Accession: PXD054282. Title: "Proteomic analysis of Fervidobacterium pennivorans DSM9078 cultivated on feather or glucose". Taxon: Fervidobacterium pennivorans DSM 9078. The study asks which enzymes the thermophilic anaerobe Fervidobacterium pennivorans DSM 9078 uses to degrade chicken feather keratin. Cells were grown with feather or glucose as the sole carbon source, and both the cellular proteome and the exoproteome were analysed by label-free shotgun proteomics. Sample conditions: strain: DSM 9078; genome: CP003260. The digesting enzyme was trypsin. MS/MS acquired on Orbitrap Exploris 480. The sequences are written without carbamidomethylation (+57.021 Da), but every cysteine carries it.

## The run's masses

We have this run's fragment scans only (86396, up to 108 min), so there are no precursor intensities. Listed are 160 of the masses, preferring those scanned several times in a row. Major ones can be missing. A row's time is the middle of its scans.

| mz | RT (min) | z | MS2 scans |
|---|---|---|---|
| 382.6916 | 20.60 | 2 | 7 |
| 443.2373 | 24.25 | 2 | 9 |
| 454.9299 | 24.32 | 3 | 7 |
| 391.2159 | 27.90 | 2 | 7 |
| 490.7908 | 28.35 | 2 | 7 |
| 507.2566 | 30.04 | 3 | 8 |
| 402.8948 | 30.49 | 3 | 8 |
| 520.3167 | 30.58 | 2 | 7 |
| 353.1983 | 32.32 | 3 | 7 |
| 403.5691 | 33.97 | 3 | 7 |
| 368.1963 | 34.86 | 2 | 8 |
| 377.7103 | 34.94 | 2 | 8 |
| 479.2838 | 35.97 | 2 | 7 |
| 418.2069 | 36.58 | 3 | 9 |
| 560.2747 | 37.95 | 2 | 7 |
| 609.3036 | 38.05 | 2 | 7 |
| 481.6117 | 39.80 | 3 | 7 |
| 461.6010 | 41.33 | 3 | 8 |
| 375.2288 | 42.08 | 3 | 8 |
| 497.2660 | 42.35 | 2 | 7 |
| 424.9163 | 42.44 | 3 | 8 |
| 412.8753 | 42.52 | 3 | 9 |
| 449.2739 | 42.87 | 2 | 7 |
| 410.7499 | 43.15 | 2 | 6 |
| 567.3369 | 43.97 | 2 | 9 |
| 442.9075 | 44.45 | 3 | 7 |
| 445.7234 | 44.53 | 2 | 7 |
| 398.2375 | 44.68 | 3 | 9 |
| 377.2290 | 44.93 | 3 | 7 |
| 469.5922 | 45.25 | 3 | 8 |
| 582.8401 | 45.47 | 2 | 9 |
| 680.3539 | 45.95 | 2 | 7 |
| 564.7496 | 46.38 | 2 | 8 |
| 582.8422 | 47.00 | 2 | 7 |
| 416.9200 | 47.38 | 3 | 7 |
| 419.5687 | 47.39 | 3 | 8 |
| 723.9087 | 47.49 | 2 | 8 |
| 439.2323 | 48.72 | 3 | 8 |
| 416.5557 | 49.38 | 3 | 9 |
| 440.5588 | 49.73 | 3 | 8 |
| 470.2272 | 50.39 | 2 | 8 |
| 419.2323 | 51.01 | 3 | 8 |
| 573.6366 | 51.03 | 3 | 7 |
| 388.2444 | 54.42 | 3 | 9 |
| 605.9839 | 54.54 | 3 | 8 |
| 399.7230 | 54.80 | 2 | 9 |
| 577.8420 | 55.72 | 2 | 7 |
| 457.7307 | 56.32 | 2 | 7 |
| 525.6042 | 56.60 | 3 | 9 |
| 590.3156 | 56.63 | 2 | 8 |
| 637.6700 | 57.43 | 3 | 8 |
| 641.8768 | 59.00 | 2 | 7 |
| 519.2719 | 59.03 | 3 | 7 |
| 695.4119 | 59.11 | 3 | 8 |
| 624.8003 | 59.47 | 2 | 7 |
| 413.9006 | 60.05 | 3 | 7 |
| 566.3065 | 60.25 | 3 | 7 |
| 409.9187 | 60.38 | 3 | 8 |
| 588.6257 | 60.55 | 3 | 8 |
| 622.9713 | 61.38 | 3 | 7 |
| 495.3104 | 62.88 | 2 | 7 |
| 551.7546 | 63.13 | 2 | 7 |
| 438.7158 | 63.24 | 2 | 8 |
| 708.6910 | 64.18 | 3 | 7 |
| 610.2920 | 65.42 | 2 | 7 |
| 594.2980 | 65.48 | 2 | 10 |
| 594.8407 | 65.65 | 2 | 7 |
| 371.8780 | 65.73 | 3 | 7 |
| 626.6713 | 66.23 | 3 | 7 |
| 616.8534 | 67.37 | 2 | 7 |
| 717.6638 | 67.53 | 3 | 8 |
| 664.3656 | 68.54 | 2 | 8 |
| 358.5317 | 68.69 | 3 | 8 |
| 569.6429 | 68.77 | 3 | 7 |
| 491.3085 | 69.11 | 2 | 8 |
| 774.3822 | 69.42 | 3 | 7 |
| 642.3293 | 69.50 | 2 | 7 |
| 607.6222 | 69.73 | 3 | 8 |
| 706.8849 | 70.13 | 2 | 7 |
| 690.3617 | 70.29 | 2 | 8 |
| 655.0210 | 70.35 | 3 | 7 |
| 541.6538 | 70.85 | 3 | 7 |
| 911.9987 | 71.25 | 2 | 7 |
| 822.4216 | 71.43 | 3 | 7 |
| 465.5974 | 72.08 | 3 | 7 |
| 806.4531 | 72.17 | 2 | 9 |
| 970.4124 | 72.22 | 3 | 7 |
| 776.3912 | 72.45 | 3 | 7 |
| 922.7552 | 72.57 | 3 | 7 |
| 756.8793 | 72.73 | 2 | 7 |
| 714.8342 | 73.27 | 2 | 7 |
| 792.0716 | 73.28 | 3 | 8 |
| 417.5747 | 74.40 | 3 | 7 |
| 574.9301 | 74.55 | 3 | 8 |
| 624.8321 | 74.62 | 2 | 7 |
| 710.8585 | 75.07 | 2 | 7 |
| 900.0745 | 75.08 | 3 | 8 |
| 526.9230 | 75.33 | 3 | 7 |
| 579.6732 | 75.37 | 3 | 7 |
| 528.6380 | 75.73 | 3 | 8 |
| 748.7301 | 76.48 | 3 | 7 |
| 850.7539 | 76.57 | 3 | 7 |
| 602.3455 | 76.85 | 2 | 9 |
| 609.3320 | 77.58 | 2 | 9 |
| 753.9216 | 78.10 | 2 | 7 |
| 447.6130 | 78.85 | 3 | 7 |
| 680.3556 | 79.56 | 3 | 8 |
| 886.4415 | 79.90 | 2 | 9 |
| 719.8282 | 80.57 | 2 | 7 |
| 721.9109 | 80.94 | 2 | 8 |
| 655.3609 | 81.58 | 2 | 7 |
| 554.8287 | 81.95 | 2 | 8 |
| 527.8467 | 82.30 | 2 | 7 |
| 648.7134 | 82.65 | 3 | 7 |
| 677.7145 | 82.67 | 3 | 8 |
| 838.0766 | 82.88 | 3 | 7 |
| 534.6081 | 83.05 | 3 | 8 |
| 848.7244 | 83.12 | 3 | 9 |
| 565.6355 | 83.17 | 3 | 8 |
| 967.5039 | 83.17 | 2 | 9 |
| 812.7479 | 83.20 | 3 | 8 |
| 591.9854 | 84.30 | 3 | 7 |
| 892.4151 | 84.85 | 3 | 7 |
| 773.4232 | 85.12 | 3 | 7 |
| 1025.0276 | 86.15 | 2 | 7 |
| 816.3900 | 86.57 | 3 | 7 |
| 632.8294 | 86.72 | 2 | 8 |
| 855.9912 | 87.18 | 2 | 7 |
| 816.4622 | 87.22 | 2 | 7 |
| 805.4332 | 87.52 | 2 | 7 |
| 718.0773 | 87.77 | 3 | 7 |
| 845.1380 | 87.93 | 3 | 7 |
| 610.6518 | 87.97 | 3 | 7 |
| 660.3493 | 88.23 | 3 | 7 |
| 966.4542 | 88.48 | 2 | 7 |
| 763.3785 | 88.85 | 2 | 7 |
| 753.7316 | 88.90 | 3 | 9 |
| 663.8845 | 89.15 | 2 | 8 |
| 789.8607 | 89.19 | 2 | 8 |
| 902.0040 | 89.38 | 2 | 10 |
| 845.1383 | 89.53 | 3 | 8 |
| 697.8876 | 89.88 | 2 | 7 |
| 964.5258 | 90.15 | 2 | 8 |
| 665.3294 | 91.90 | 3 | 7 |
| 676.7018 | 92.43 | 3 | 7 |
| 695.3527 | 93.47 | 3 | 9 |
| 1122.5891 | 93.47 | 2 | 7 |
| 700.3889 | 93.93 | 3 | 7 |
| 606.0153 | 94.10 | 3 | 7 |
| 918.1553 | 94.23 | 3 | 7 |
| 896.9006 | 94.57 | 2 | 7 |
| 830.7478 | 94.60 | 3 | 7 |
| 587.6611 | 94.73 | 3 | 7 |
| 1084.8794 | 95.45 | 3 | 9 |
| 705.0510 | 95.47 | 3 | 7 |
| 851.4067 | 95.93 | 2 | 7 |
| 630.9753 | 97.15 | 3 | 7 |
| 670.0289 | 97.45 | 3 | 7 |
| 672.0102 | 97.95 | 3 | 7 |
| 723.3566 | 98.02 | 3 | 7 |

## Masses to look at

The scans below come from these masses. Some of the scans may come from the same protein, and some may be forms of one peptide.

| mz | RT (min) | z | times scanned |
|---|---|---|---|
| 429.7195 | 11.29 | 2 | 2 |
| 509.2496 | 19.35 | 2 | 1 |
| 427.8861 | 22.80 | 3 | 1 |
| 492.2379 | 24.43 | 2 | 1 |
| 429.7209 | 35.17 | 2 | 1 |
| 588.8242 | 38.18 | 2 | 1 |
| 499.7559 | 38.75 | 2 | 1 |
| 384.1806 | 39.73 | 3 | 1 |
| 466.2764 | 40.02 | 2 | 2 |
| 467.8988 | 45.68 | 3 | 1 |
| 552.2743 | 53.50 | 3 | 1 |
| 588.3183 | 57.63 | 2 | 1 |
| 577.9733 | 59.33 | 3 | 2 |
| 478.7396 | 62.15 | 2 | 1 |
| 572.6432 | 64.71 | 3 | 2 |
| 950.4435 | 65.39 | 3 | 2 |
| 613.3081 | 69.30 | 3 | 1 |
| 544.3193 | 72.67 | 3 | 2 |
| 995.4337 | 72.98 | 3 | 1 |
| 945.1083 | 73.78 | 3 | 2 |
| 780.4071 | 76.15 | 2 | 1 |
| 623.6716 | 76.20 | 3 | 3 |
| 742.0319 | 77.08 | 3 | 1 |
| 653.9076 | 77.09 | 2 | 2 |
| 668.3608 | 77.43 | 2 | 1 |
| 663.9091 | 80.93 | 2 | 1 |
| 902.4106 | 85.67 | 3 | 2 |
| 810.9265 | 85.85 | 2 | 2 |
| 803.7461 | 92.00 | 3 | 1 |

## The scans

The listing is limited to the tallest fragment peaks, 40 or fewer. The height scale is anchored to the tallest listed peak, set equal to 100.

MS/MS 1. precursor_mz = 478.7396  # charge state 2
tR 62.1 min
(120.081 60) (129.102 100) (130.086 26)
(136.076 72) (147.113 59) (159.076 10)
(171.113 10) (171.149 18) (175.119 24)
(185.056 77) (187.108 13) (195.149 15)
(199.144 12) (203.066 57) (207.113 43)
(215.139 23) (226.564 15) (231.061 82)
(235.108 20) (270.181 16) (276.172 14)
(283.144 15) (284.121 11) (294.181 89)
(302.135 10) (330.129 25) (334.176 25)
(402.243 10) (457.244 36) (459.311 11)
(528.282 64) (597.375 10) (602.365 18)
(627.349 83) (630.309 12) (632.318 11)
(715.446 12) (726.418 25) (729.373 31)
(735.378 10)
Fragment matches: 147.113 = y1 +K, 294.181 = y2 +F, 457.244 = y3 +Y, 528.282 = y4 +A, 627.349 = y5 +V, 726.418 = y6 +V, 231.061 = b2 +DD, 330.129 = b3 +V, 129.102 = y1-H2O, 130.086 = y1-NH3, 276.172 = y2-H2O, 203.066 = a2, 302.135 = a3, 171.113 = VA internal, 171.149 = VV-CO internal, 199.144 = VV internal, 207.113 = AY-CO internal, 235.108 = AY internal, 270.181 = VVA internal, 334.176 = VAY internal, 120.081 = imm(F), 136.076 = imm(Y)
Peptide call: DDVVAYFK
Estimated probability: 99%

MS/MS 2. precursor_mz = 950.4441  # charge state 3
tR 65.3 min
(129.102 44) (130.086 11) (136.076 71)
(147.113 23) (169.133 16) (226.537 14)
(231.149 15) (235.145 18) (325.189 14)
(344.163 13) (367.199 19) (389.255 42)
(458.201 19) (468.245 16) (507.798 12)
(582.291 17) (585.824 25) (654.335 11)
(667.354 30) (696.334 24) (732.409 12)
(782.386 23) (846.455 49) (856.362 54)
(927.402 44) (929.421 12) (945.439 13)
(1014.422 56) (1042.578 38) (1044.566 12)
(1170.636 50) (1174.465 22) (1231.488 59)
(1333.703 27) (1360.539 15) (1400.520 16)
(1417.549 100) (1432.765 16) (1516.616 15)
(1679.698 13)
Fragment matches: 147.113 = y1 +K, 367.199 = y3 +GY, 468.245 = y4 +T, 582.291 = y5 +N, 696.334 = y6 +N, 856.362 = y7 +C, 927.402 = y8 +A, 1174.465 = y10 +CS, 1231.488 = y11 +G, 1360.539 = y12 +E, 1417.549 = y13 +G, 1516.616 = y14 +V, 1679.698 = y15 +Y, 389.255 = b3 +KLF, 732.409 = b6 +PVM(ox), 846.455 = b7 +N, 1042.578 = b9 +PV, 1170.636 = b10 +Q, 585.824 = b10 2+, 1333.703 = b11 +Y, 667.354 = b11 2+, 1432.765 = b12 +V, 129.102 = y1-H2O, 130.086 = y1-NH3, 1400.520 = y13-NH3, 235.145 = b4-NH3 2+, 325.189 = PVQ internal, 344.163 = PVM(ox) internal, 136.076 = imm(Y)
Peptide call: KLFPVM(ox)NPVQYVGEGCSACNNTGYK
Estimated probability: 99%

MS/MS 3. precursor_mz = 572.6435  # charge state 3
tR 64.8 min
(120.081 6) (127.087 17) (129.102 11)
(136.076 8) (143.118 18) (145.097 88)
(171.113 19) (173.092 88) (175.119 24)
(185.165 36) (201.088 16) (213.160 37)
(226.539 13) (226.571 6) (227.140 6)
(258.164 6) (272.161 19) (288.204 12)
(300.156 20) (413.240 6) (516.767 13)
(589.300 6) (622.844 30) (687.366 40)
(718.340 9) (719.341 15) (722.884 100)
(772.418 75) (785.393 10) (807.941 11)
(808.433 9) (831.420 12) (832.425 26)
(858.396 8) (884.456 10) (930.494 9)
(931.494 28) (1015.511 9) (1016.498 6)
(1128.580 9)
Fragment matches: 175.119 = y1 +R, 516.767 = y8 2+, 622.844 = y10 2+ +VL, 687.366 = y11 2+ +E, 722.884 = y12 2+ +A, 772.418 = y13 2+ +V, 807.941 = y14 2+ +A, 173.092 = b2 +TA, 272.161 = b3 +V, 785.393 = y6-NH3, 884.456 = y7-NH3, 1128.580 = y9-NH3, 145.097 = a2, 143.118 = AV-CO internal, 171.113 = AV internal, 185.165 = VL-CO internal, 201.088 = AE internal, 213.160 = VL internal, 300.156 = VAE internal, 413.240 = AEVL internal
Peptide call: TAVAEVLMVNDEIRR
Estimated probability: 99%

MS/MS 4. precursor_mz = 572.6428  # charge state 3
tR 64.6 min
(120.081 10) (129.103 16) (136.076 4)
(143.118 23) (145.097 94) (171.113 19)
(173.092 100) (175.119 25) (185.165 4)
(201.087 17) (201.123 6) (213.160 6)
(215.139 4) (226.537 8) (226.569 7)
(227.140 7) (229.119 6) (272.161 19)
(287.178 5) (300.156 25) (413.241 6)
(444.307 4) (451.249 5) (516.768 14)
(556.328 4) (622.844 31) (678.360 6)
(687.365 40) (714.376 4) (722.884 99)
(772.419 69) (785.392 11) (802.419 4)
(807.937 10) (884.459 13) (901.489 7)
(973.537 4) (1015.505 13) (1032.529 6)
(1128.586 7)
Same precursor as scan 3 and at about the same time. Recurring here: that scan's b3, y1, y8 2+, y10 2+, y11 2+, y12 2+, y13 2+ and y14 2+.
Fragment matches: 175.119 = y1 +R, 444.307 = y3 +IR, 287.178 = y4 2+ +E, 802.419 = y6 +ND, 901.489 = y7 +V, 451.249 = y7 2+, 1032.529 = y8 +M, 516.768 = y8 2+, 622.844 = y10 2+ +VL, 687.365 = y11 2+ +E, 722.884 = y12 2+ +A, 772.419 = y13 2+ +V, 807.937 = y14 2+ +A, 173.092 = b2 +TA, 272.161 = b3 +V, 785.392 = y6-NH3, 884.459 = y7-NH3, 1015.505 = y8-NH3, 1128.586 = y9-NH3, 678.360 = y11-H2O 2+, 714.376 = y12-NH3 2+, 145.097 = a2, 143.118 = AV-CO internal, 171.113 = AV internal, 185.165 = VL-CO internal, 201.087 = AE internal, 201.123 = EV-CO internal, 213.160 = VL internal, 229.119 = EV internal, 300.156 = VAE internal, 413.241 = AEVL internal
Peptide call: TAVAEVLMVNDEIRR
Estimated probability: 99%

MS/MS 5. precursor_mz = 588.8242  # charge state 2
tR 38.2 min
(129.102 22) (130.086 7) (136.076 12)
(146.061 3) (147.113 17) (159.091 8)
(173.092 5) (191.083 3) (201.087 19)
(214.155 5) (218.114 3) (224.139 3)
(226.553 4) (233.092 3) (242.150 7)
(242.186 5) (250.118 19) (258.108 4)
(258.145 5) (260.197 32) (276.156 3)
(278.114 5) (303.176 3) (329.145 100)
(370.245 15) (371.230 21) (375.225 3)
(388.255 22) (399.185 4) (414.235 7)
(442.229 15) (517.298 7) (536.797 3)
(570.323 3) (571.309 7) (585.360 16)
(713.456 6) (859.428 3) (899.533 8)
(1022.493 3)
Fragment matches: none
Peptide call: not identified

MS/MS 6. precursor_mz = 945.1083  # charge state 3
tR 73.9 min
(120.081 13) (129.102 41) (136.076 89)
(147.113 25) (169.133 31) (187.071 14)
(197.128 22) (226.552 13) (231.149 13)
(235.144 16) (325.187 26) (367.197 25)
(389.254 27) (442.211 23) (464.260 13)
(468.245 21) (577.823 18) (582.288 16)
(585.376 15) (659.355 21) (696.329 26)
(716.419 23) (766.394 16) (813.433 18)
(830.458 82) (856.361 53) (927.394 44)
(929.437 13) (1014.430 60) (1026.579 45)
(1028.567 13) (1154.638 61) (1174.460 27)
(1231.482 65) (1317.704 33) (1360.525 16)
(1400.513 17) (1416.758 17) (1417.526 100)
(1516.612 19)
Compared with scan 2, this peptide measures about 16.01 Da lighter. Shared peaks include that scan's y5, y6, y7, y8, y10, y11, y12 and y14. Moved by the same mass, divided by the ion's charge: that scan's b7 to 830.458, b9 to 1026.579, b10 to 1154.638, b10 2+ to 577.823, b11 to 1317.704.
Fragment matches: 147.113 = y1 +K, 367.197 = y3 +GY, 468.245 = y4 +T, 582.288 = y5 +N, 696.329 = y6 +N, 856.361 = y7 +C, 927.394 = y8 +A, 1014.430 = y9 +S, 1174.460 = y10 +C, 1231.482 = y11 +G, 1360.525 = y12 +E, 1516.612 = y14 +VG, 389.254 = b3 +KLF, 585.376 = b5 +PV, 716.419 = b6 +M, 830.458 = b7 +N, 464.260 = b8 2+ +P, 1026.579 = b9 +V, 1154.638 = b10 +Q, 577.823 = b10 2+, 1317.704 = b11 +Y, 659.355 = b11 2+, 1416.758 = b12 +V, 129.102 = y1-H2O, 1400.513 = y13-NH3, 235.144 = b4-NH3 2+, 813.433 = b7-NH3, 169.133 = PV-CO internal, 187.071 = GE internal, 197.128 = PV internal, 325.187 = PVQ internal, 442.211 = PVMN internal, 120.081 = imm(F), 136.076 = imm(Y)
Peptide call: KLFPVMNPVQYVGEGCSACNNTGYK
Estimated probability: 99%

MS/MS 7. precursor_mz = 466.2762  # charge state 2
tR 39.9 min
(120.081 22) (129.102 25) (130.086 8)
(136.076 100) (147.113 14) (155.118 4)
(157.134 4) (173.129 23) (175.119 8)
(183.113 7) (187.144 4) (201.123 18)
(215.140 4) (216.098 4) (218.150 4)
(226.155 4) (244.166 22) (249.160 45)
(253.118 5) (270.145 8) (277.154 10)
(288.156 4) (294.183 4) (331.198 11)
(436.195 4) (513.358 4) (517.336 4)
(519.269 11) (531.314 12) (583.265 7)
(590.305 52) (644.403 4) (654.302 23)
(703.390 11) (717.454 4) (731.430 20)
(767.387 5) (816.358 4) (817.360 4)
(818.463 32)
Fragment matches: 147.113 = y1 +K, 244.166 = y2 +P, 331.198 = y3 +S, 531.314 = y5 +SL, 644.403 = y6 +I, 731.430 = y7 +S, 818.463 = y8 +S, 201.123 = b2 +IS, 288.156 = b3 +S, 129.102 = y1-H2O, 130.086 = y1-NH3, 226.155 = y2-H2O, 183.113 = b2-H2O, 270.145 = b3-H2O, 173.129 = a2
Peptide call: ISSISLSPK
Estimated probability: 99%
Likely co-fragmented peptide: YLAFNM(ox)R/2 at m/z 465.73, with 175.119 = y1, 277.154 = b2, 436.195 = y3, 583.265 = y4, 654.302 = y5, 767.387 = y6

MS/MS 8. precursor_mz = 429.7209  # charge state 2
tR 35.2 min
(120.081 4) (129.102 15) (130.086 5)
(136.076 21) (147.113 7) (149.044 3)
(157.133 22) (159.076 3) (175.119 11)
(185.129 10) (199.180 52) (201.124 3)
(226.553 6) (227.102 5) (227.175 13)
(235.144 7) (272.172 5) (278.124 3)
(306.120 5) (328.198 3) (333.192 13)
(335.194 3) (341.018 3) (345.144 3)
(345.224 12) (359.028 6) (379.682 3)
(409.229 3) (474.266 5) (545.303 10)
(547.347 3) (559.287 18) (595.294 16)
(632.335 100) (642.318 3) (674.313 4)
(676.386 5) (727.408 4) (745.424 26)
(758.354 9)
Fragment matches: none
Peptide call: none found

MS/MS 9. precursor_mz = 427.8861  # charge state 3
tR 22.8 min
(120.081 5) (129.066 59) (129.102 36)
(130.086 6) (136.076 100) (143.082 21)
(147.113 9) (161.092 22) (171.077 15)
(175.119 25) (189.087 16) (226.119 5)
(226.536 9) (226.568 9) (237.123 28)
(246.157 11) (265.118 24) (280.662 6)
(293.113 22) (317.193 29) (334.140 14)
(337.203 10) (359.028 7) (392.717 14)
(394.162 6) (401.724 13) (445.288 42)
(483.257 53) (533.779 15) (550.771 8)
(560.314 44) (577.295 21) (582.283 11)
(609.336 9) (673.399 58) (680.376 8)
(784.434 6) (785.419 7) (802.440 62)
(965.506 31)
Fragment matches: 175.119 = y1 +R, 246.157 = y2 +A, 317.193 = y3 +A, 445.288 = y4 +K, 560.314 = y5 +D, 280.662 = y5 2+, 673.399 = y6 +L, 337.203 = y6 2+, 802.440 = y7 +E, 401.724 = y7 2+, 965.506 = y8 +Y, 483.257 = y8 2+, 533.779 = y9 2+ +T, 577.295 = y10 2+ +S, 129.066 = b2 +GA, 784.434 = y7-H2O, 785.419 = y7-NH3, 392.717 = y7-H2O 2+, 143.082 = AA internal, 161.092 = ST-CO internal, 171.077 = ST-H2O internal, 189.087 = ST internal, 237.123 = TY-CO internal, 265.118 = TY internal, 293.113 = YE internal, 394.162 = TYE internal, 136.076 = imm(Y)
Peptide call: GASTYELDKAAR
Estimated probability: 99%

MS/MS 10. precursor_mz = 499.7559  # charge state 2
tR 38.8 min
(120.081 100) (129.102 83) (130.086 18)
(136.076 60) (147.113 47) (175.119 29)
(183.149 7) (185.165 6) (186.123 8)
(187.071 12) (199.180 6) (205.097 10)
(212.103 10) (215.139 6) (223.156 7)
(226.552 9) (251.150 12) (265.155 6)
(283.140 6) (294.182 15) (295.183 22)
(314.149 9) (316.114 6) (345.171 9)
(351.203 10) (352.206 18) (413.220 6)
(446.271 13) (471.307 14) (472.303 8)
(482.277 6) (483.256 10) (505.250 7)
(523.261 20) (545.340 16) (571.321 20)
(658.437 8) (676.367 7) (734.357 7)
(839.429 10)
Fragment matches: none
Peptide call: unidentified

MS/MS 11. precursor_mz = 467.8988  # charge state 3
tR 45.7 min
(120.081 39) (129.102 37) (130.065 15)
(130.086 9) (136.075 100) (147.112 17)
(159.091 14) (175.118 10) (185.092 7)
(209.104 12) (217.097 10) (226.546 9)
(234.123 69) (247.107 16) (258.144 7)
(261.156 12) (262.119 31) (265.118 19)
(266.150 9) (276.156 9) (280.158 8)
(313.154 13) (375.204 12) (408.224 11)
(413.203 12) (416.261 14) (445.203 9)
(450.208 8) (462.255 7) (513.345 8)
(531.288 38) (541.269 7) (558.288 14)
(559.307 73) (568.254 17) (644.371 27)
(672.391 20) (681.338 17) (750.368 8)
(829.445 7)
Fragment matches: 147.112 = y1 +K, 261.156 = y2 +N, 408.224 = y3 +F, 568.254 = y4 +C, 681.338 = y5 +L, 445.203 = b4, 558.288 = b5 +I, 129.102 = y1-H2O, 130.086 = y1-NH3, 313.154 = b3-H2O, 120.081 = imm(F), 136.075 = imm(Y)
Peptide call: SKDNIYLCFNK
Estimated probability: 99%

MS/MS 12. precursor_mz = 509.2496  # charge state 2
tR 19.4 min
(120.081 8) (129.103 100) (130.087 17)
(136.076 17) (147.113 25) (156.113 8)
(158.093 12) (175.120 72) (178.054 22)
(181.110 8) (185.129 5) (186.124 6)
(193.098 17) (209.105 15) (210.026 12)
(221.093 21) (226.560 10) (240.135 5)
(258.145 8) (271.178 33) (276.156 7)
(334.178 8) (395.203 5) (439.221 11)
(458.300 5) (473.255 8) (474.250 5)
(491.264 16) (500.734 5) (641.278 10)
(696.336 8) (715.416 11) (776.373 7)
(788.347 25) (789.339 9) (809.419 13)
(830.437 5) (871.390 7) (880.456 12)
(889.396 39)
Fragment matches: 147.113 = y1 +K, 276.156 = y2 +E, 439.221 = y3 +Y, 641.278 = y5 +SD, 788.347 = y6 +F, 889.396 = y7 +T, 871.390 = b7, 129.103 = y1-H2O, 130.087 = y1-NH3, 258.145 = y2-H2O, 500.734 = parent-NH3 2+, 120.081 = imm(F), 136.076 = imm(Y)
Peptide call: KTFSDYEK
Estimated probability: 99%

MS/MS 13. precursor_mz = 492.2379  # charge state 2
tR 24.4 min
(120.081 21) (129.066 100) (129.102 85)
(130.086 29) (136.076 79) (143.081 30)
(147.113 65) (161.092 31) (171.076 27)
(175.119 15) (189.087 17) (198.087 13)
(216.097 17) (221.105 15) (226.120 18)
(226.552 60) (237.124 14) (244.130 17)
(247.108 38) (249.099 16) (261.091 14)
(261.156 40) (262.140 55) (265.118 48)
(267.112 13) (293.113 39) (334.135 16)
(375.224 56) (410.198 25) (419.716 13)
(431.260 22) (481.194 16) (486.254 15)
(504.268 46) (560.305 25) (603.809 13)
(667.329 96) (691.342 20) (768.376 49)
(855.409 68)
Relative to scan 9, this peptide measures about 298.18 Da lighter. The peaks in common include scan 9's b2. Shifted by that mass: that scan's y4 to 147.113 (y1 here), y5 to 262.140 (y2 here), y6 to 375.224 (y3 here), y7 to 504.268 (y4 here), y8 to 667.329 (y5 here).
Fragment matches: 147.113 = y1 +K, 262.140 = y2 +D, 375.224 = y3 +L, 504.268 = y4 +E, 667.329 = y5 +Y, 768.376 = y6 +T, 855.409 = y7 +S, 129.066 = b2 +GA, 216.097 = b3 +S, 129.102 = y1-H2O, 130.086 = y1-NH3, 244.130 = y2-H2O, 486.254 = y4-H2O, 198.087 = b3-H2O, 161.092 = ST-CO internal, 171.076 = ST-H2O internal, 189.087 = ST internal, 237.124 = TY-CO internal, 247.108 = TY-H2O internal, 265.118 = TY internal, 293.113 = YE internal, 481.194 = STYE internal, 136.076 = imm(Y)
Peptide call: GASTYELDK
Estimated probability: 99%

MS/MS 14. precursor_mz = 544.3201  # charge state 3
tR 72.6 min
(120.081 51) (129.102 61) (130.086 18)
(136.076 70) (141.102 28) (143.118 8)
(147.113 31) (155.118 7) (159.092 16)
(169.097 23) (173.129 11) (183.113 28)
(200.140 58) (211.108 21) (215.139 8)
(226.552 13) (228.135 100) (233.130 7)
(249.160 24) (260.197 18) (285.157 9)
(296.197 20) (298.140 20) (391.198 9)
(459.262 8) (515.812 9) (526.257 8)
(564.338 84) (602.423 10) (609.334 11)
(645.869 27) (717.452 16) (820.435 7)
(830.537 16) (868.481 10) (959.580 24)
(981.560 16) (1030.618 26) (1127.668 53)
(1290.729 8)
Fragment matches: 147.113 = y1 +K, 260.197 = y2 +L, 602.423 = y5 +KTL, 717.452 = y6 +D, 830.537 = y7 +I, 959.580 = y8 +E, 1030.618 = y9 +A, 515.812 = y9 2+, 1127.668 = y10 +P, 564.338 = y10 2+, 1290.729 = y11 +Y, 645.869 = y11 2+, 228.135 = b2 +IN, 129.102 = y1-H2O, 130.086 = y1-NH3, 211.108 = b2-NH3, 200.140 = a2, 141.102 = PA-CO internal, 169.097 = PA internal, 215.139 = TL internal, 298.140 = PAE internal, 391.198 = NIY internal, 136.076 = imm(Y)
Peptide call: INIYPAEIDKTLLK
Estimated probability: 99%

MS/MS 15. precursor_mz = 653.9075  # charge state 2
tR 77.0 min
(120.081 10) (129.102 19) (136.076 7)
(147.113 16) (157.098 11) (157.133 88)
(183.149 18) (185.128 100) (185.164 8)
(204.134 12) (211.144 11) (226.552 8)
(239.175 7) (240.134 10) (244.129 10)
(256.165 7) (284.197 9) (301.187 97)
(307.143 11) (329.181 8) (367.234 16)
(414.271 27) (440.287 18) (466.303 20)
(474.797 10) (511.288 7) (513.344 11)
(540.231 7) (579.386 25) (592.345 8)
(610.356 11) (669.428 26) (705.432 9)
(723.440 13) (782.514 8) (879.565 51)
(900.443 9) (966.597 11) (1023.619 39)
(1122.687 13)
Fragment matches: 147.113 = y1 +K, 204.134 = y2 +G, 301.187 = y3 +P, 414.271 = y4 +L, 513.344 = y5 +V, 669.428 = y7 +GV, 782.514 = y8 +I, 879.565 = y9 +P, 440.287 = y9 2+, 966.597 = y10 +S, 1023.619 = y11 +G, 1122.687 = y12 +V, 185.128 = b2 +AL, 284.197 = b3 +V, 129.102 = y1-H2O, 474.797 = y10-H2O 2+, 157.133 = a2, 157.098 = VG internal, 183.149 = PI-CO internal, 211.144 = PI internal, 244.129 = VGS internal, 256.165 = GVV internal, 367.234 = PIGV internal, 466.303 = PIGVV internal, 579.386 = PIGVVL internal
Peptide call: ALVGSPIGVVLPGK
Estimated probability: 99%

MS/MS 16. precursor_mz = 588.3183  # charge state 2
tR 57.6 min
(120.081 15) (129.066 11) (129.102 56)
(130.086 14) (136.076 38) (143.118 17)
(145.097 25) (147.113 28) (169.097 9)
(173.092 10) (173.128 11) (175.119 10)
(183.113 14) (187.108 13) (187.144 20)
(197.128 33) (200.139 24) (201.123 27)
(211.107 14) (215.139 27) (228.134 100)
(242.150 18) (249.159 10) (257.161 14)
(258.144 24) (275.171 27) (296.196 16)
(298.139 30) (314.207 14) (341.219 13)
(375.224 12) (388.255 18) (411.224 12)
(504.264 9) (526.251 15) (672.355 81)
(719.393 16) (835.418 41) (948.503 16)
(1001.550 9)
Compared with scan 14, this peptide measures about 455.32 Da lighter. Recurring here: scan 14's b2 and y1. Moved by the same mass: that scan's y7 to 375.224 (y3 here), y8 to 504.264 (y4 here), y10 to 672.355 (y6 here), y11 to 835.418 (y7 here).
Fragment matches: 147.113 = y1 +K, 375.224 = y3 +ID, 504.264 = y4 +E, 672.355 = y6 +PA, 835.418 = y7 +Y, 948.503 = y8 +I, 228.134 = b2 +IN, 341.219 = b3 +I, 129.102 = y1-H2O, 130.086 = y1-NH3, 211.107 = b2-NH3, 200.139 = a2, 169.097 = PA internal, 298.139 = PAE internal, 411.224 = PAEI internal, 526.251 = PAEID internal, 136.076 = imm(Y)
Peptide call: INIYPAEIDK
Estimated probability: 99%

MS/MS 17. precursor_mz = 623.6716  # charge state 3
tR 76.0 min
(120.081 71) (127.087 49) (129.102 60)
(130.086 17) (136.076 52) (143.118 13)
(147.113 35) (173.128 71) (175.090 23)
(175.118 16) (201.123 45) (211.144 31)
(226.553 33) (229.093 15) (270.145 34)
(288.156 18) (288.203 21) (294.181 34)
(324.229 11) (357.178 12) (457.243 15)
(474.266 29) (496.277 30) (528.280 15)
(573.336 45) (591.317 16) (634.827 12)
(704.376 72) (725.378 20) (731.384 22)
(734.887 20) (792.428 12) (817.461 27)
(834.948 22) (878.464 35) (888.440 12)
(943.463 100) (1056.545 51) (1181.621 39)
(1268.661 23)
Against scan 1, the neutral mass is about 912.53 Da heavier. Recurring here: that scan's y1, y2, y3 and y4.
Fragment matches: 147.113 = y1 +K, 294.181 = y2 +F, 457.243 = y3 +Y, 528.280 = y4 +A, 1181.621 = y10, 591.317 = y10 2+, 1268.661 = y11 +S, 634.827 = y11 2+, 734.887 = y13 2+ +SL, 834.948 = y15 2+ +SI, 878.464 = y16 2+ +S, 201.123 = b2 +IS, 288.156 = b3 +S, 129.102 = y1-H2O, 130.086 = y1-NH3, 270.145 = b3-H2O, 173.128 = a2, 120.081 = imm(F), 136.076 = imm(Y)
Peptide call: ISSISLSPKDDVVAYFK
Estimated probability: 99%

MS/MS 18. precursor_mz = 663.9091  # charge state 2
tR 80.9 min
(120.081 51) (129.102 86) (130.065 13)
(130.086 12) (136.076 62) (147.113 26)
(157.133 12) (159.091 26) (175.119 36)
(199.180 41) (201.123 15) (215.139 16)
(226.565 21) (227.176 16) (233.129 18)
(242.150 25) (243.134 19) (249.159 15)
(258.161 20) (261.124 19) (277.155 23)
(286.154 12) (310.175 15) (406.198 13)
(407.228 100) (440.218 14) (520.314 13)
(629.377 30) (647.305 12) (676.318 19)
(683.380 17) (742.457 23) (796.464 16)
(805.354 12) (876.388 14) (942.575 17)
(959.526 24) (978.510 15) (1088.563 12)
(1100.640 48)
Fragment matches: 175.119 = y1 +R, 629.377 = y6, 742.457 = y7 +I, 942.575 = y9 +SL, 1100.640 = y11 +SA, 227.176 = b2 +LI, 286.154 = y2-NH3, 199.180 = a2
Peptide call: LISASLIGVIGQR
Estimated probability: 80%

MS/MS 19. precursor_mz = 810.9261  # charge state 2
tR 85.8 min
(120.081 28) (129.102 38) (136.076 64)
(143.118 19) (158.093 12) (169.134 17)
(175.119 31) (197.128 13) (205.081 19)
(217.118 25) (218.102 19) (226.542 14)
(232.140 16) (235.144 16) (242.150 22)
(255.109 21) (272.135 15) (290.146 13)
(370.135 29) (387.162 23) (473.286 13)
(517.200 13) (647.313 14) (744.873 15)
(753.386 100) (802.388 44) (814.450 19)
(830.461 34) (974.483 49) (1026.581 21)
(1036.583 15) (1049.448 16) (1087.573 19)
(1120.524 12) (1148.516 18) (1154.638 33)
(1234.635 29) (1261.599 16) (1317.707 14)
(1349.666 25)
Compared with scan 6, the neutral mass is about 1212.47 Da lighter. The peaks in common include that scan's b7, b9, b10 and b11.
Fragment matches: 205.081 = y2 +GE, 830.461 = b7, 1026.581 = b9 +PV, 1154.638 = b10 +Q, 1317.707 = b11 +Y, 120.081 = imm(F), 136.076 = imm(Y)
Peptide call: KLFPVMNPVQYVGE
Estimated probability: 90%

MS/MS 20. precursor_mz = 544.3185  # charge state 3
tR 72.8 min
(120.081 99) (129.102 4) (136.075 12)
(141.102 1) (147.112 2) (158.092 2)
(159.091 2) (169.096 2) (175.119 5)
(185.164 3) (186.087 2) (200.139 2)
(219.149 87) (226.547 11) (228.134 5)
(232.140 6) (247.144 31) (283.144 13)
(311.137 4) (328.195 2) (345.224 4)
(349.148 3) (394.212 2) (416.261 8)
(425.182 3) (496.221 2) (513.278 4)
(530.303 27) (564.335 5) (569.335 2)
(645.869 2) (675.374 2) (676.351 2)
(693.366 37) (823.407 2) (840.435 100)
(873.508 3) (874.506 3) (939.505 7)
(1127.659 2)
The same precursor as scan 14 and at about the same time. Recurring here: that scan's b2, y1, y10, y10 2+ and y11 2+.
Fragment matches: 147.112 = y1 +K, 1127.659 = y10, 564.335 = y10 2+, 645.869 = y11 2+ +Y, 228.134 = b2 +IN, 129.102 = y1-H2O, 200.139 = a2, 136.075 = imm(Y)
Peptide call: INIYPAEIDKTLLK
Estimated probability: 90%
Likely co-fragmented peptide: FVFYNALGR/2 at m/z 543.79, with 175.119 = y1, 232.140 = y2, 247.144 = b2, 345.224 = y3, 394.212 = b3, 416.261 = y4, 530.303 = y5, 693.366 = y6, 840.435 = y7, 939.505 = y8

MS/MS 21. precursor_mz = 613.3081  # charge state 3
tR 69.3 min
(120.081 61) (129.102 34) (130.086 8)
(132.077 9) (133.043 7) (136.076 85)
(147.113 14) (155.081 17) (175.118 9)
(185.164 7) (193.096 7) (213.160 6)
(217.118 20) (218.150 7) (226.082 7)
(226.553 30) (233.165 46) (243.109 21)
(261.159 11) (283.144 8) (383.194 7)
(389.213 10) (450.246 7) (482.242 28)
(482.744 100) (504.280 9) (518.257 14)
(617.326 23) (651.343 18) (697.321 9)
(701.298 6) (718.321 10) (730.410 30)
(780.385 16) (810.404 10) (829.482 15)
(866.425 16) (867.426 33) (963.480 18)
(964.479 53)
Fragment matches: 147.113 = y1 +K, 389.213 = y3 +NQ, 518.257 = y4 +E, 617.326 = y5 +V, 730.410 = y6 +L, 829.482 = y7 +V, 243.109 = b2 +NQ, 718.321 = b7, 129.102 = y1-H2O, 130.086 = y1-NH3, 226.082 = b2-NH3, 701.298 = b7-NH3, 504.280 = YQVL internal, 136.076 = imm(Y)
Peptide call: NQLSSMGYQVLVENQK
Estimated probability: 99%

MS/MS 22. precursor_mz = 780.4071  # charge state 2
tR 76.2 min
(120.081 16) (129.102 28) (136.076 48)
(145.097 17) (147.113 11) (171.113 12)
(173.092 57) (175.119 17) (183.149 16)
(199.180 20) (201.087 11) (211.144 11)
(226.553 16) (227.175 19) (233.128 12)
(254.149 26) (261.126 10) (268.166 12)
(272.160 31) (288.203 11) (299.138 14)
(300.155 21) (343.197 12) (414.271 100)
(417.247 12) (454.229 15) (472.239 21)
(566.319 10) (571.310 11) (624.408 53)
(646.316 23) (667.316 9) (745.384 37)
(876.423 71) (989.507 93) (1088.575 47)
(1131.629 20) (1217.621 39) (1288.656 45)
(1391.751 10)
Against scan 4, the neutral mass is about 156.11 Da lighter. Shared peaks include that scan's b2, b3 and y1. Shifted by that mass: that scan's y3 to 288.203 (y2 here), y6 to 646.316 (y5 here), y7 to 745.384 (y6 here), y8 to 876.423 (y7 here).
Fragment matches: 175.119 = y1 +R, 288.203 = y2 +I, 417.247 = y3 +E, 646.316 = y5 +ND, 745.384 = y6 +V, 876.423 = y7 +M, 989.507 = y8 +L, 1088.575 = y9 +V, 1217.621 = y10 +E, 1288.656 = y11 +A, 173.092 = b2 +TA, 272.160 = b3 +V, 343.197 = b4 +A, 472.239 = b5 +E, 571.310 = b6 +V, 254.149 = b3-H2O, 454.229 = b5-H2O, 145.097 = a2, 171.113 = AV internal, 201.087 = AE internal, 300.155 = VAE internal
Peptide call: TAVAEVLMVNDEIR
Estimated probability: 99%

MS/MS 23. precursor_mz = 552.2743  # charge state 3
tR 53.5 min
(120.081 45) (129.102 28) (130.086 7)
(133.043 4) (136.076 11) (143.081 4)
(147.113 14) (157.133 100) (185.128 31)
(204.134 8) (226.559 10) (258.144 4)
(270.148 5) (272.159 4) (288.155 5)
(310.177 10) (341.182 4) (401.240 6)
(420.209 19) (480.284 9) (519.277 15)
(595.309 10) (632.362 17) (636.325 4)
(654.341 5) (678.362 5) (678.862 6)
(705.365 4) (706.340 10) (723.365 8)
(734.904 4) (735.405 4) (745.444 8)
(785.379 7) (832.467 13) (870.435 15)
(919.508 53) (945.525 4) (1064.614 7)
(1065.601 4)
Fragment matches: 147.113 = y1 +K, 310.177 = y2 +Y, 480.284 = y4 +GL, 595.309 = y5 +D, 723.365 = y6 +Q, 870.435 = y7 +F, 654.341 = b6, 785.379 = b7 +M, 129.102 = y1-H2O, 130.086 = y1-NH3, 705.365 = y6-H2O, 706.340 = y6-NH3, 636.325 = b6-H2O, 120.081 = imm(F), 136.076 = imm(Y)
Peptide call: KHGMISMFQDGLYK
Estimated probability: 99%

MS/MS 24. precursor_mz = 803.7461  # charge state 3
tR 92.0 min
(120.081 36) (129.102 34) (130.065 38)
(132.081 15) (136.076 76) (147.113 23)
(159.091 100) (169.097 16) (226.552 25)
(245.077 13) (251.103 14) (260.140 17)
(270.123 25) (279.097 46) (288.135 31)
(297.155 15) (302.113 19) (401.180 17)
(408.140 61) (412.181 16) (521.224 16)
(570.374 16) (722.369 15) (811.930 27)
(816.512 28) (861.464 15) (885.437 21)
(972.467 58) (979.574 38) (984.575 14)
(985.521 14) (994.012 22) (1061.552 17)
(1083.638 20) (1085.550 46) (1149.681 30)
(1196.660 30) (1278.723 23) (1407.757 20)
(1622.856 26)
Fragment matches: 147.113 = y1 +K, 570.374 = y5, 816.512 = y7 +FV, 979.574 = y8 +Y, 1149.681 = y10 +GL, 1278.723 = y11 +E, 1407.757 = y12 +E, 1622.856 = y14 +SQ, 811.930 = y14 2+, 861.464 = y15 2+ +V, 1061.552 = y18 2+ +VDW, 288.135 = b2 +WT, 129.102 = y1-H2O, 270.123 = b2-H2O, 260.140 = a2, 169.097 = PA internal, 302.113 = DW internal, 401.180 = VDW internal, 120.081 = imm(F), 136.076 = imm(Y), 159.091 = imm(W)
Peptide call: WTVDWVSQEEGLYFVRPAVK
Estimated probability: 99%
Likely co-fragmented peptide: YDEIISYGEEFLK/2 at m/z 803.39, with 279.097 = b2, 408.140 = b3, 521.224 = b4, 722.369 = y6, 885.437 = y7, 972.467 = y8, 1085.550 = y9

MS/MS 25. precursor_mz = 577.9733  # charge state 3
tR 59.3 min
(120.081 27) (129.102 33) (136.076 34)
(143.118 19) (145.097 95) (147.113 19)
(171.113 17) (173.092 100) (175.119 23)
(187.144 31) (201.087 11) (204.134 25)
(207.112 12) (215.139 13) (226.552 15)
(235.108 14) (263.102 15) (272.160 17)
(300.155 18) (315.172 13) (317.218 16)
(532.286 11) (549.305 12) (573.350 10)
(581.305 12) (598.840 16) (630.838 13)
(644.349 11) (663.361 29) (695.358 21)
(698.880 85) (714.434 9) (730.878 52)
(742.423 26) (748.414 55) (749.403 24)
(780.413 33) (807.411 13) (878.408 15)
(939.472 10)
Compared with scan 3, the neutral mass is about 15.99 Da heavier. Recurring here: scan 3's b2, b3 and y1. Moved by the same mass, divided by the ion's charge: that scan's y10 2+ to 630.838, y11 2+ to 695.358, y12 2+ to 730.878, y13 2+ to 780.413.
Fragment matches: 175.119 = y1 +R, 573.350 = y4 +EIR, 581.305 = y9 2+, 630.838 = y10 2+ +V, 695.358 = y11 2+ +E, 730.878 = y12 2+ +A, 780.413 = y13 2+ +V, 173.092 = b2 +TA, 272.160 = b3 +V, 549.305 = y9-CH4SO 2+, 598.840 = y10-CH4SO 2+, 663.361 = y11-CH4SO 2+, 698.880 = y12-CH4SO 2+, 748.414 = y13-CH4SO 2+, 807.411 = y14-NH3 2+, 145.097 = a2, 300.155 = VAE internal
Peptide call: TAVAEVLM(ox)VNDEIRR
Estimated probability: 99%

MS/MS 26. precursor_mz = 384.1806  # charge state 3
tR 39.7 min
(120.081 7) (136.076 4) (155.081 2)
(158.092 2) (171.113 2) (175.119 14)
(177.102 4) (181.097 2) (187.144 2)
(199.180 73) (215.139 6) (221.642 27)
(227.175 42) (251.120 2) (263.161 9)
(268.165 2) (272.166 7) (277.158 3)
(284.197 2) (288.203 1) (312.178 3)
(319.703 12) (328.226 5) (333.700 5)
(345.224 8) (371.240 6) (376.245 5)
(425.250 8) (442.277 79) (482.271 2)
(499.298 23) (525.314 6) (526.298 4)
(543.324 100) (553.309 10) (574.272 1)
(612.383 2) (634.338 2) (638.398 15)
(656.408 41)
Fragment matches: 175.119 = y1 +R, 312.178 = y2 +H, 574.272 = y4 +FD, 158.092 = y1-NH3, 177.102 = a2, 120.081 = imm(F)
Peptide call: GFEGSVFDHR
Estimated probability: 90%

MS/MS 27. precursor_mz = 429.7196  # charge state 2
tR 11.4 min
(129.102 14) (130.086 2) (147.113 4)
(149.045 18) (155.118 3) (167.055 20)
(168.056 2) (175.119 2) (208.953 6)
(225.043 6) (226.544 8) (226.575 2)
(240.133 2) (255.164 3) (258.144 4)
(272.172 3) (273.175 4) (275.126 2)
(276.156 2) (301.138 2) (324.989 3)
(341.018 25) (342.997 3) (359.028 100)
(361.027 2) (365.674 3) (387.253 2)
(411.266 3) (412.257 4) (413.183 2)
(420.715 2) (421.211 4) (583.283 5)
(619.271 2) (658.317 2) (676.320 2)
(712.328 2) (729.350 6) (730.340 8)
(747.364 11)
Fragment matches: none
Peptide call: not identified

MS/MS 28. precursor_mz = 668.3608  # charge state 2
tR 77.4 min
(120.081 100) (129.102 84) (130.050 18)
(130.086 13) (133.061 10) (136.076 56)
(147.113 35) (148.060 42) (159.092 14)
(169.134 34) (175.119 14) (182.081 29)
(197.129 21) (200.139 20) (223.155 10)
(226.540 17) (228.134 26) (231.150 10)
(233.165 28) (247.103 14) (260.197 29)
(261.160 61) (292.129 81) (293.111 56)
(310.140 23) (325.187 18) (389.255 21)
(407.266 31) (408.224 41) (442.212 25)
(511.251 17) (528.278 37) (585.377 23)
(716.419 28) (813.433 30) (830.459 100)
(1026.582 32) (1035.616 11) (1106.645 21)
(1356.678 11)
Against scan 6, this peptide measures about 1497.60 Da lighter. Recurring here: scan 6's b3, b5, b6, b7 and b9.
Fragment matches: 182.081 = y1 +Y, 310.140 = y2 +Q, 389.255 = b3 +KLF, 585.377 = b5 +PV, 716.419 = b6 +M, 830.459 = b7 +N, 1026.582 = b9 +PV, 292.129 = y2-H2O, 293.111 = y2-NH3, 813.433 = b7-NH3, 325.187 = PVQ internal, 442.212 = PVMN internal, 120.081 = imm(F), 136.076 = imm(Y)
Peptide call: KLFPVMNPVQY
Estimated probability: 99%

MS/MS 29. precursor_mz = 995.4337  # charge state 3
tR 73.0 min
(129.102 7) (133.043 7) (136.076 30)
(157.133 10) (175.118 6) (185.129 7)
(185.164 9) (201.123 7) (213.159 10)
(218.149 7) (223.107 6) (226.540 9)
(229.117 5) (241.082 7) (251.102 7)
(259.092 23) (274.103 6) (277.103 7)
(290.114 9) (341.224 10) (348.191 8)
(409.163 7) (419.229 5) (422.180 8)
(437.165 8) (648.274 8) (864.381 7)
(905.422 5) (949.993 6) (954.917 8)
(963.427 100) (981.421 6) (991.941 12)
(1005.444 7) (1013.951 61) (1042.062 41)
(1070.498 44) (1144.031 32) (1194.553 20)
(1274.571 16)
Fragment matches: 175.118 = y1 +R, 422.180 = y3 +SC, 648.274 = y5 +PE, 905.422 = y7 +TR, 864.381 = y14 2+, 963.427 = y16 2+ +PT, 1013.951 = y17 2+ +T, 1070.498 = y18 2+ +L, 1144.031 = y19 2+ +F, 1194.553 = y20 2+ +T, 1274.571 = y21 2+ +C, 251.102 = b2 +YS, 437.165 = b4 +GE, 954.917 = y16-NH3 2+, 1005.444 = y17-NH3 2+, 290.114 = b3-H2O, 223.107 = a2, 201.123 = LS internal, 274.103 = SGE internal, 348.191 = LSF internal, 133.043 = imm(C(cam)), 136.076 = imm(Y)
Peptide call: YSGECTFLTPTGCELSFETRPESCR
Estimated probability: 99%

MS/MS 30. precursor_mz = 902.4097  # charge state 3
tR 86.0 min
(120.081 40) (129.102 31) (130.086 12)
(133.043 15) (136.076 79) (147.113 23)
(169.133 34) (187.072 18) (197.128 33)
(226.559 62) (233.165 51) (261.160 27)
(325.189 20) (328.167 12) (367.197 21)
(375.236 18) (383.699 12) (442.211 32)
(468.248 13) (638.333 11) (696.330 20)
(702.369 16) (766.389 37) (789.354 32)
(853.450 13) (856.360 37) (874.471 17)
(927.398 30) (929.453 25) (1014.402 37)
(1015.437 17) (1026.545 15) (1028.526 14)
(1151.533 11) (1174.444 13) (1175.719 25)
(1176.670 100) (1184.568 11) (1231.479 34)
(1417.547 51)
Against scan 6, the neutral mass is about 128.10 Da lighter. Recurring here: that scan's y1, y3, y4, y6, y7, y8 and y11. Shifted by that mass: that scan's b3 to 261.160 (b2 here), b7 to 702.369 (b6 here), b10 to 1026.545 (b9 here).
Fragment matches: 147.113 = y1 +K, 367.197 = y3 +GY, 468.248 = y4 +T, 696.330 = y6 +NN, 856.360 = y7 +C, 927.398 = y8 +A, 1231.479 = y11 +GCS, 1417.547 = y13 +GE, 261.160 = b2 +LF, 702.369 = b6, 1026.545 = b9 +PVQ, 129.102 = y1-H2O, 130.086 = y1-NH3, 233.165 = a2, 169.133 = PV-CO internal, 187.072 = GE internal, 197.128 = PV internal, 325.189 = PVQ internal, 328.167 = PVM internal, 442.211 = PVMN internal, 638.333 = PVMNPV internal, 120.081 = imm(F), 133.043 = imm(C(cam)), 136.076 = imm(Y)
Peptide call: LFPVMNPVQYVGEGCSACNNTGYK
Estimated probability: 99%

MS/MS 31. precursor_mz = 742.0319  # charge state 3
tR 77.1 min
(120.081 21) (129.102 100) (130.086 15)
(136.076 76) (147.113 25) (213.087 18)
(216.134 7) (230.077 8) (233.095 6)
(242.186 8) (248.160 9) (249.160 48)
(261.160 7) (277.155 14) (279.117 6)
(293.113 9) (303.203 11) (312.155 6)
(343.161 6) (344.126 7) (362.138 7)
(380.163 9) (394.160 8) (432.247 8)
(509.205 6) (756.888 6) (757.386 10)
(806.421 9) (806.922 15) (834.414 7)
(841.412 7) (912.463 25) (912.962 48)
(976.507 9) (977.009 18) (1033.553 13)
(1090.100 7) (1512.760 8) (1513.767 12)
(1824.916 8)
Fragment matches: 147.113 = y1 +K, 248.160 = y2 +T, 841.412 = y7, 216.134 = b2 +SK, 129.102 = y1-H2O, 130.086 = y1-NH3, 343.161 = DNI internal, 380.163 = MFT internal, 120.081 = imm(F), 136.076 = imm(Y)
Peptide call: SKDNIYLCFNKDISMFTK
Estimated probability: 60%

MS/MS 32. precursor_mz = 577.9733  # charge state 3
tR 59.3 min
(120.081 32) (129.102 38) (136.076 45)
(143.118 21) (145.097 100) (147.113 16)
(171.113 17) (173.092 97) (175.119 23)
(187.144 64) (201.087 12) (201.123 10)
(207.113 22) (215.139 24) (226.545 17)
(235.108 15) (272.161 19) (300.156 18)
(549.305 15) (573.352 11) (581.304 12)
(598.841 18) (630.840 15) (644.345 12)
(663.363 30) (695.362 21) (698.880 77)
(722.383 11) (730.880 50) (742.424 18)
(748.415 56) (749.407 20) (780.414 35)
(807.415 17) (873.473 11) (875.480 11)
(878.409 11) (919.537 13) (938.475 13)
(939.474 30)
The same precursor as scan 25 and at about the same time. Shared peaks include scan 25's b3, y1, y4, y9 2+, y10 2+, y11 2+, y12 2+ and y13 2+.
Fragment matches: 175.119 = y1 +R, 573.352 = y4 +EIR, 581.304 = y9 2+, 630.840 = y10 2+ +V, 695.362 = y11 2+ +E, 730.880 = y12 2+ +A, 780.414 = y13 2+ +V, 173.092 = b2 +TA, 272.161 = b3 +V, 549.305 = y9-CH4SO 2+, 598.841 = y10-CH4SO 2+, 663.363 = y11-CH4SO 2+, 698.880 = y12-CH4SO 2+, 748.415 = y13-CH4SO 2+, 807.415 = y14-NH3 2+, 145.097 = a2, 300.156 = VAE internal
Peptide call: TAVAEVLM(ox)VNDEIRR
Estimated probability: 99%

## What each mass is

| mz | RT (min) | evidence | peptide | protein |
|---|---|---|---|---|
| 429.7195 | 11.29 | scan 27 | not assigned | - |
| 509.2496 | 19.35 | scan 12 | KTFSDYEK | Uncharacterized protein (H9UB03) |
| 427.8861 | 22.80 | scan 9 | GASTYELDKAAR | Type II secretory pathway, ATPase PulE/Tfp pilus assembly pathway, ATPase PilB (H9UAH4) |
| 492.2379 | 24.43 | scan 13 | GASTYELDK | Type II secretory pathway, ATPase PulE/Tfp pilus assembly pathway, ATPase PilB (H9UAH4) |
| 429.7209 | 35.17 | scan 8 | not assigned | - |
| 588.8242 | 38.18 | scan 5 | not assigned | - |
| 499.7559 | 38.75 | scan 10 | not assigned | - |
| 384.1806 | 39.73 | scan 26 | GFEGSVFDHR | Uncharacterized protein family (UPF0153) (H9UB57) |
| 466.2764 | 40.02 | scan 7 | ISSISLSPK | Uncharacterized protein (H9UB03) |
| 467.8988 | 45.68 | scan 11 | SKDNIYLCFNK | Uncharacterized protein (H9UB03) |
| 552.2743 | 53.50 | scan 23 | KHGMISMFQDGLYK | Type II secretory pathway, ATPase PulE/Tfp pilus assembly pathway, ATPase PilB (H9UAH4) |
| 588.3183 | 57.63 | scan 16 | INIYPAEIDK | Uncharacterized protein (H9UB03) |
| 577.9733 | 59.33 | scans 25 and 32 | TAVAEVLM(ox)VNDEIRR | Type II secretory pathway, ATPase PulE/Tfp pilus assembly pathway, ATPase PilB (H9UAH4) |
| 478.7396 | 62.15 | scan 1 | DDVVAYFK | Uncharacterized protein (H9UB03) |
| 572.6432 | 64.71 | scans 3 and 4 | TAVAEVLMVNDEIRR | Type II secretory pathway, ATPase PulE/Tfp pilus assembly pathway, ATPase PilB (H9UAH4) |
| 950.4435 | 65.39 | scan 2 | KLFPVM(ox)NPVQYVGEGCSACNNTGYK | Type II secretory pathway, ATPase PulE/Tfp pilus assembly pathway, ATPase PilB (H9UAH4) |
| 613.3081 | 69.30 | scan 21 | NQLSSMGYQVLVENQK | Uncharacterized protein (H9UB03) |
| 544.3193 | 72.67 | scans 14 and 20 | INIYPAEIDKTLLK | Uncharacterized protein (H9UB03) |
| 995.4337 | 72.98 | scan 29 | YSGECTFLTPTGCELSFETRPESCR | Uncharacterized protein family (UPF0153) (H9UB57) |
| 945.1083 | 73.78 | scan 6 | KLFPVMNPVQYVGEGCSACNNTGYK | Type II secretory pathway, ATPase PulE/Tfp pilus assembly pathway, ATPase PilB (H9UAH4) |
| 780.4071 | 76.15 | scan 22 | TAVAEVLMVNDEIR | Type II secretory pathway, ATPase PulE/Tfp pilus assembly pathway, ATPase PilB (H9UAH4) |
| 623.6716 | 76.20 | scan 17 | ISSISLSPKDDVVAYFK | Uncharacterized protein (H9UB03) |
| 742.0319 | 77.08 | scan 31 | SKDNIYLCFNKDISMFTK (uncertain) | Uncharacterized protein (H9UB03), if the peptide is right |
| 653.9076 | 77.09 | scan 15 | ALVGSPIGVVLPGK | Uncharacterized protein (H9UB03) |
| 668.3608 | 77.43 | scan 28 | KLFPVMNPVQY | Type II secretory pathway, ATPase PulE/Tfp pilus assembly pathway, ATPase PilB (H9UAH4) |
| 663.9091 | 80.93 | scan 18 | LISASLIGVIGQR (uncertain) | Type II secretory pathway, ATPase PulE/Tfp pilus assembly pathway, ATPase PilB (H9UAH4), if the peptide is right |
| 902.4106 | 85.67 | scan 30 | LFPVMNPVQYVGEGCSACNNTGYK | Type II secretory pathway, ATPase PulE/Tfp pilus assembly pathway, ATPase PilB (H9UAH4) |
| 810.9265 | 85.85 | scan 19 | KLFPVMNPVQYVGE | Type II secretory pathway, ATPase PulE/Tfp pilus assembly pathway, ATPase PilB (H9UAH4) |
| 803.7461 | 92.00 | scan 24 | WTVDWVSQEEGLYFVRPAVK | Uncharacterized protein family (UPF0153) (H9UB57) |

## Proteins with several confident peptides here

- Scans 1, 7, 11, 12, 14, 15, 16, 17, 20 and 21: 9 peptides of Uncharacterized protein (Ferpe_0561, H9UB03). These scans cover residues 87-100, 143-153, 167-183, 226-233 and 327-356 of its 580 residues. Scan 31 may belong here too.
- Scans 2, 3, 4, 6, 9, 13, 19, 22, 23, 25, 28, 30 and 32: 9 peptides of Type II secretory pathway, ATPase PulE/Tfp pilus assembly pathway, ATPase PilB (Ferpe_0377, H9UAH4). These scans cover residues 468-492, 495-509 and 514-539 of its 562 residues. Scan 18 may belong here too.
- Scans 24, 26 and 29: 3 peptides of Uncharacterized protein family (UPF0153) (Ferpe_0621, H9UB57). These scans cover residues 54-108 of its 151 residues.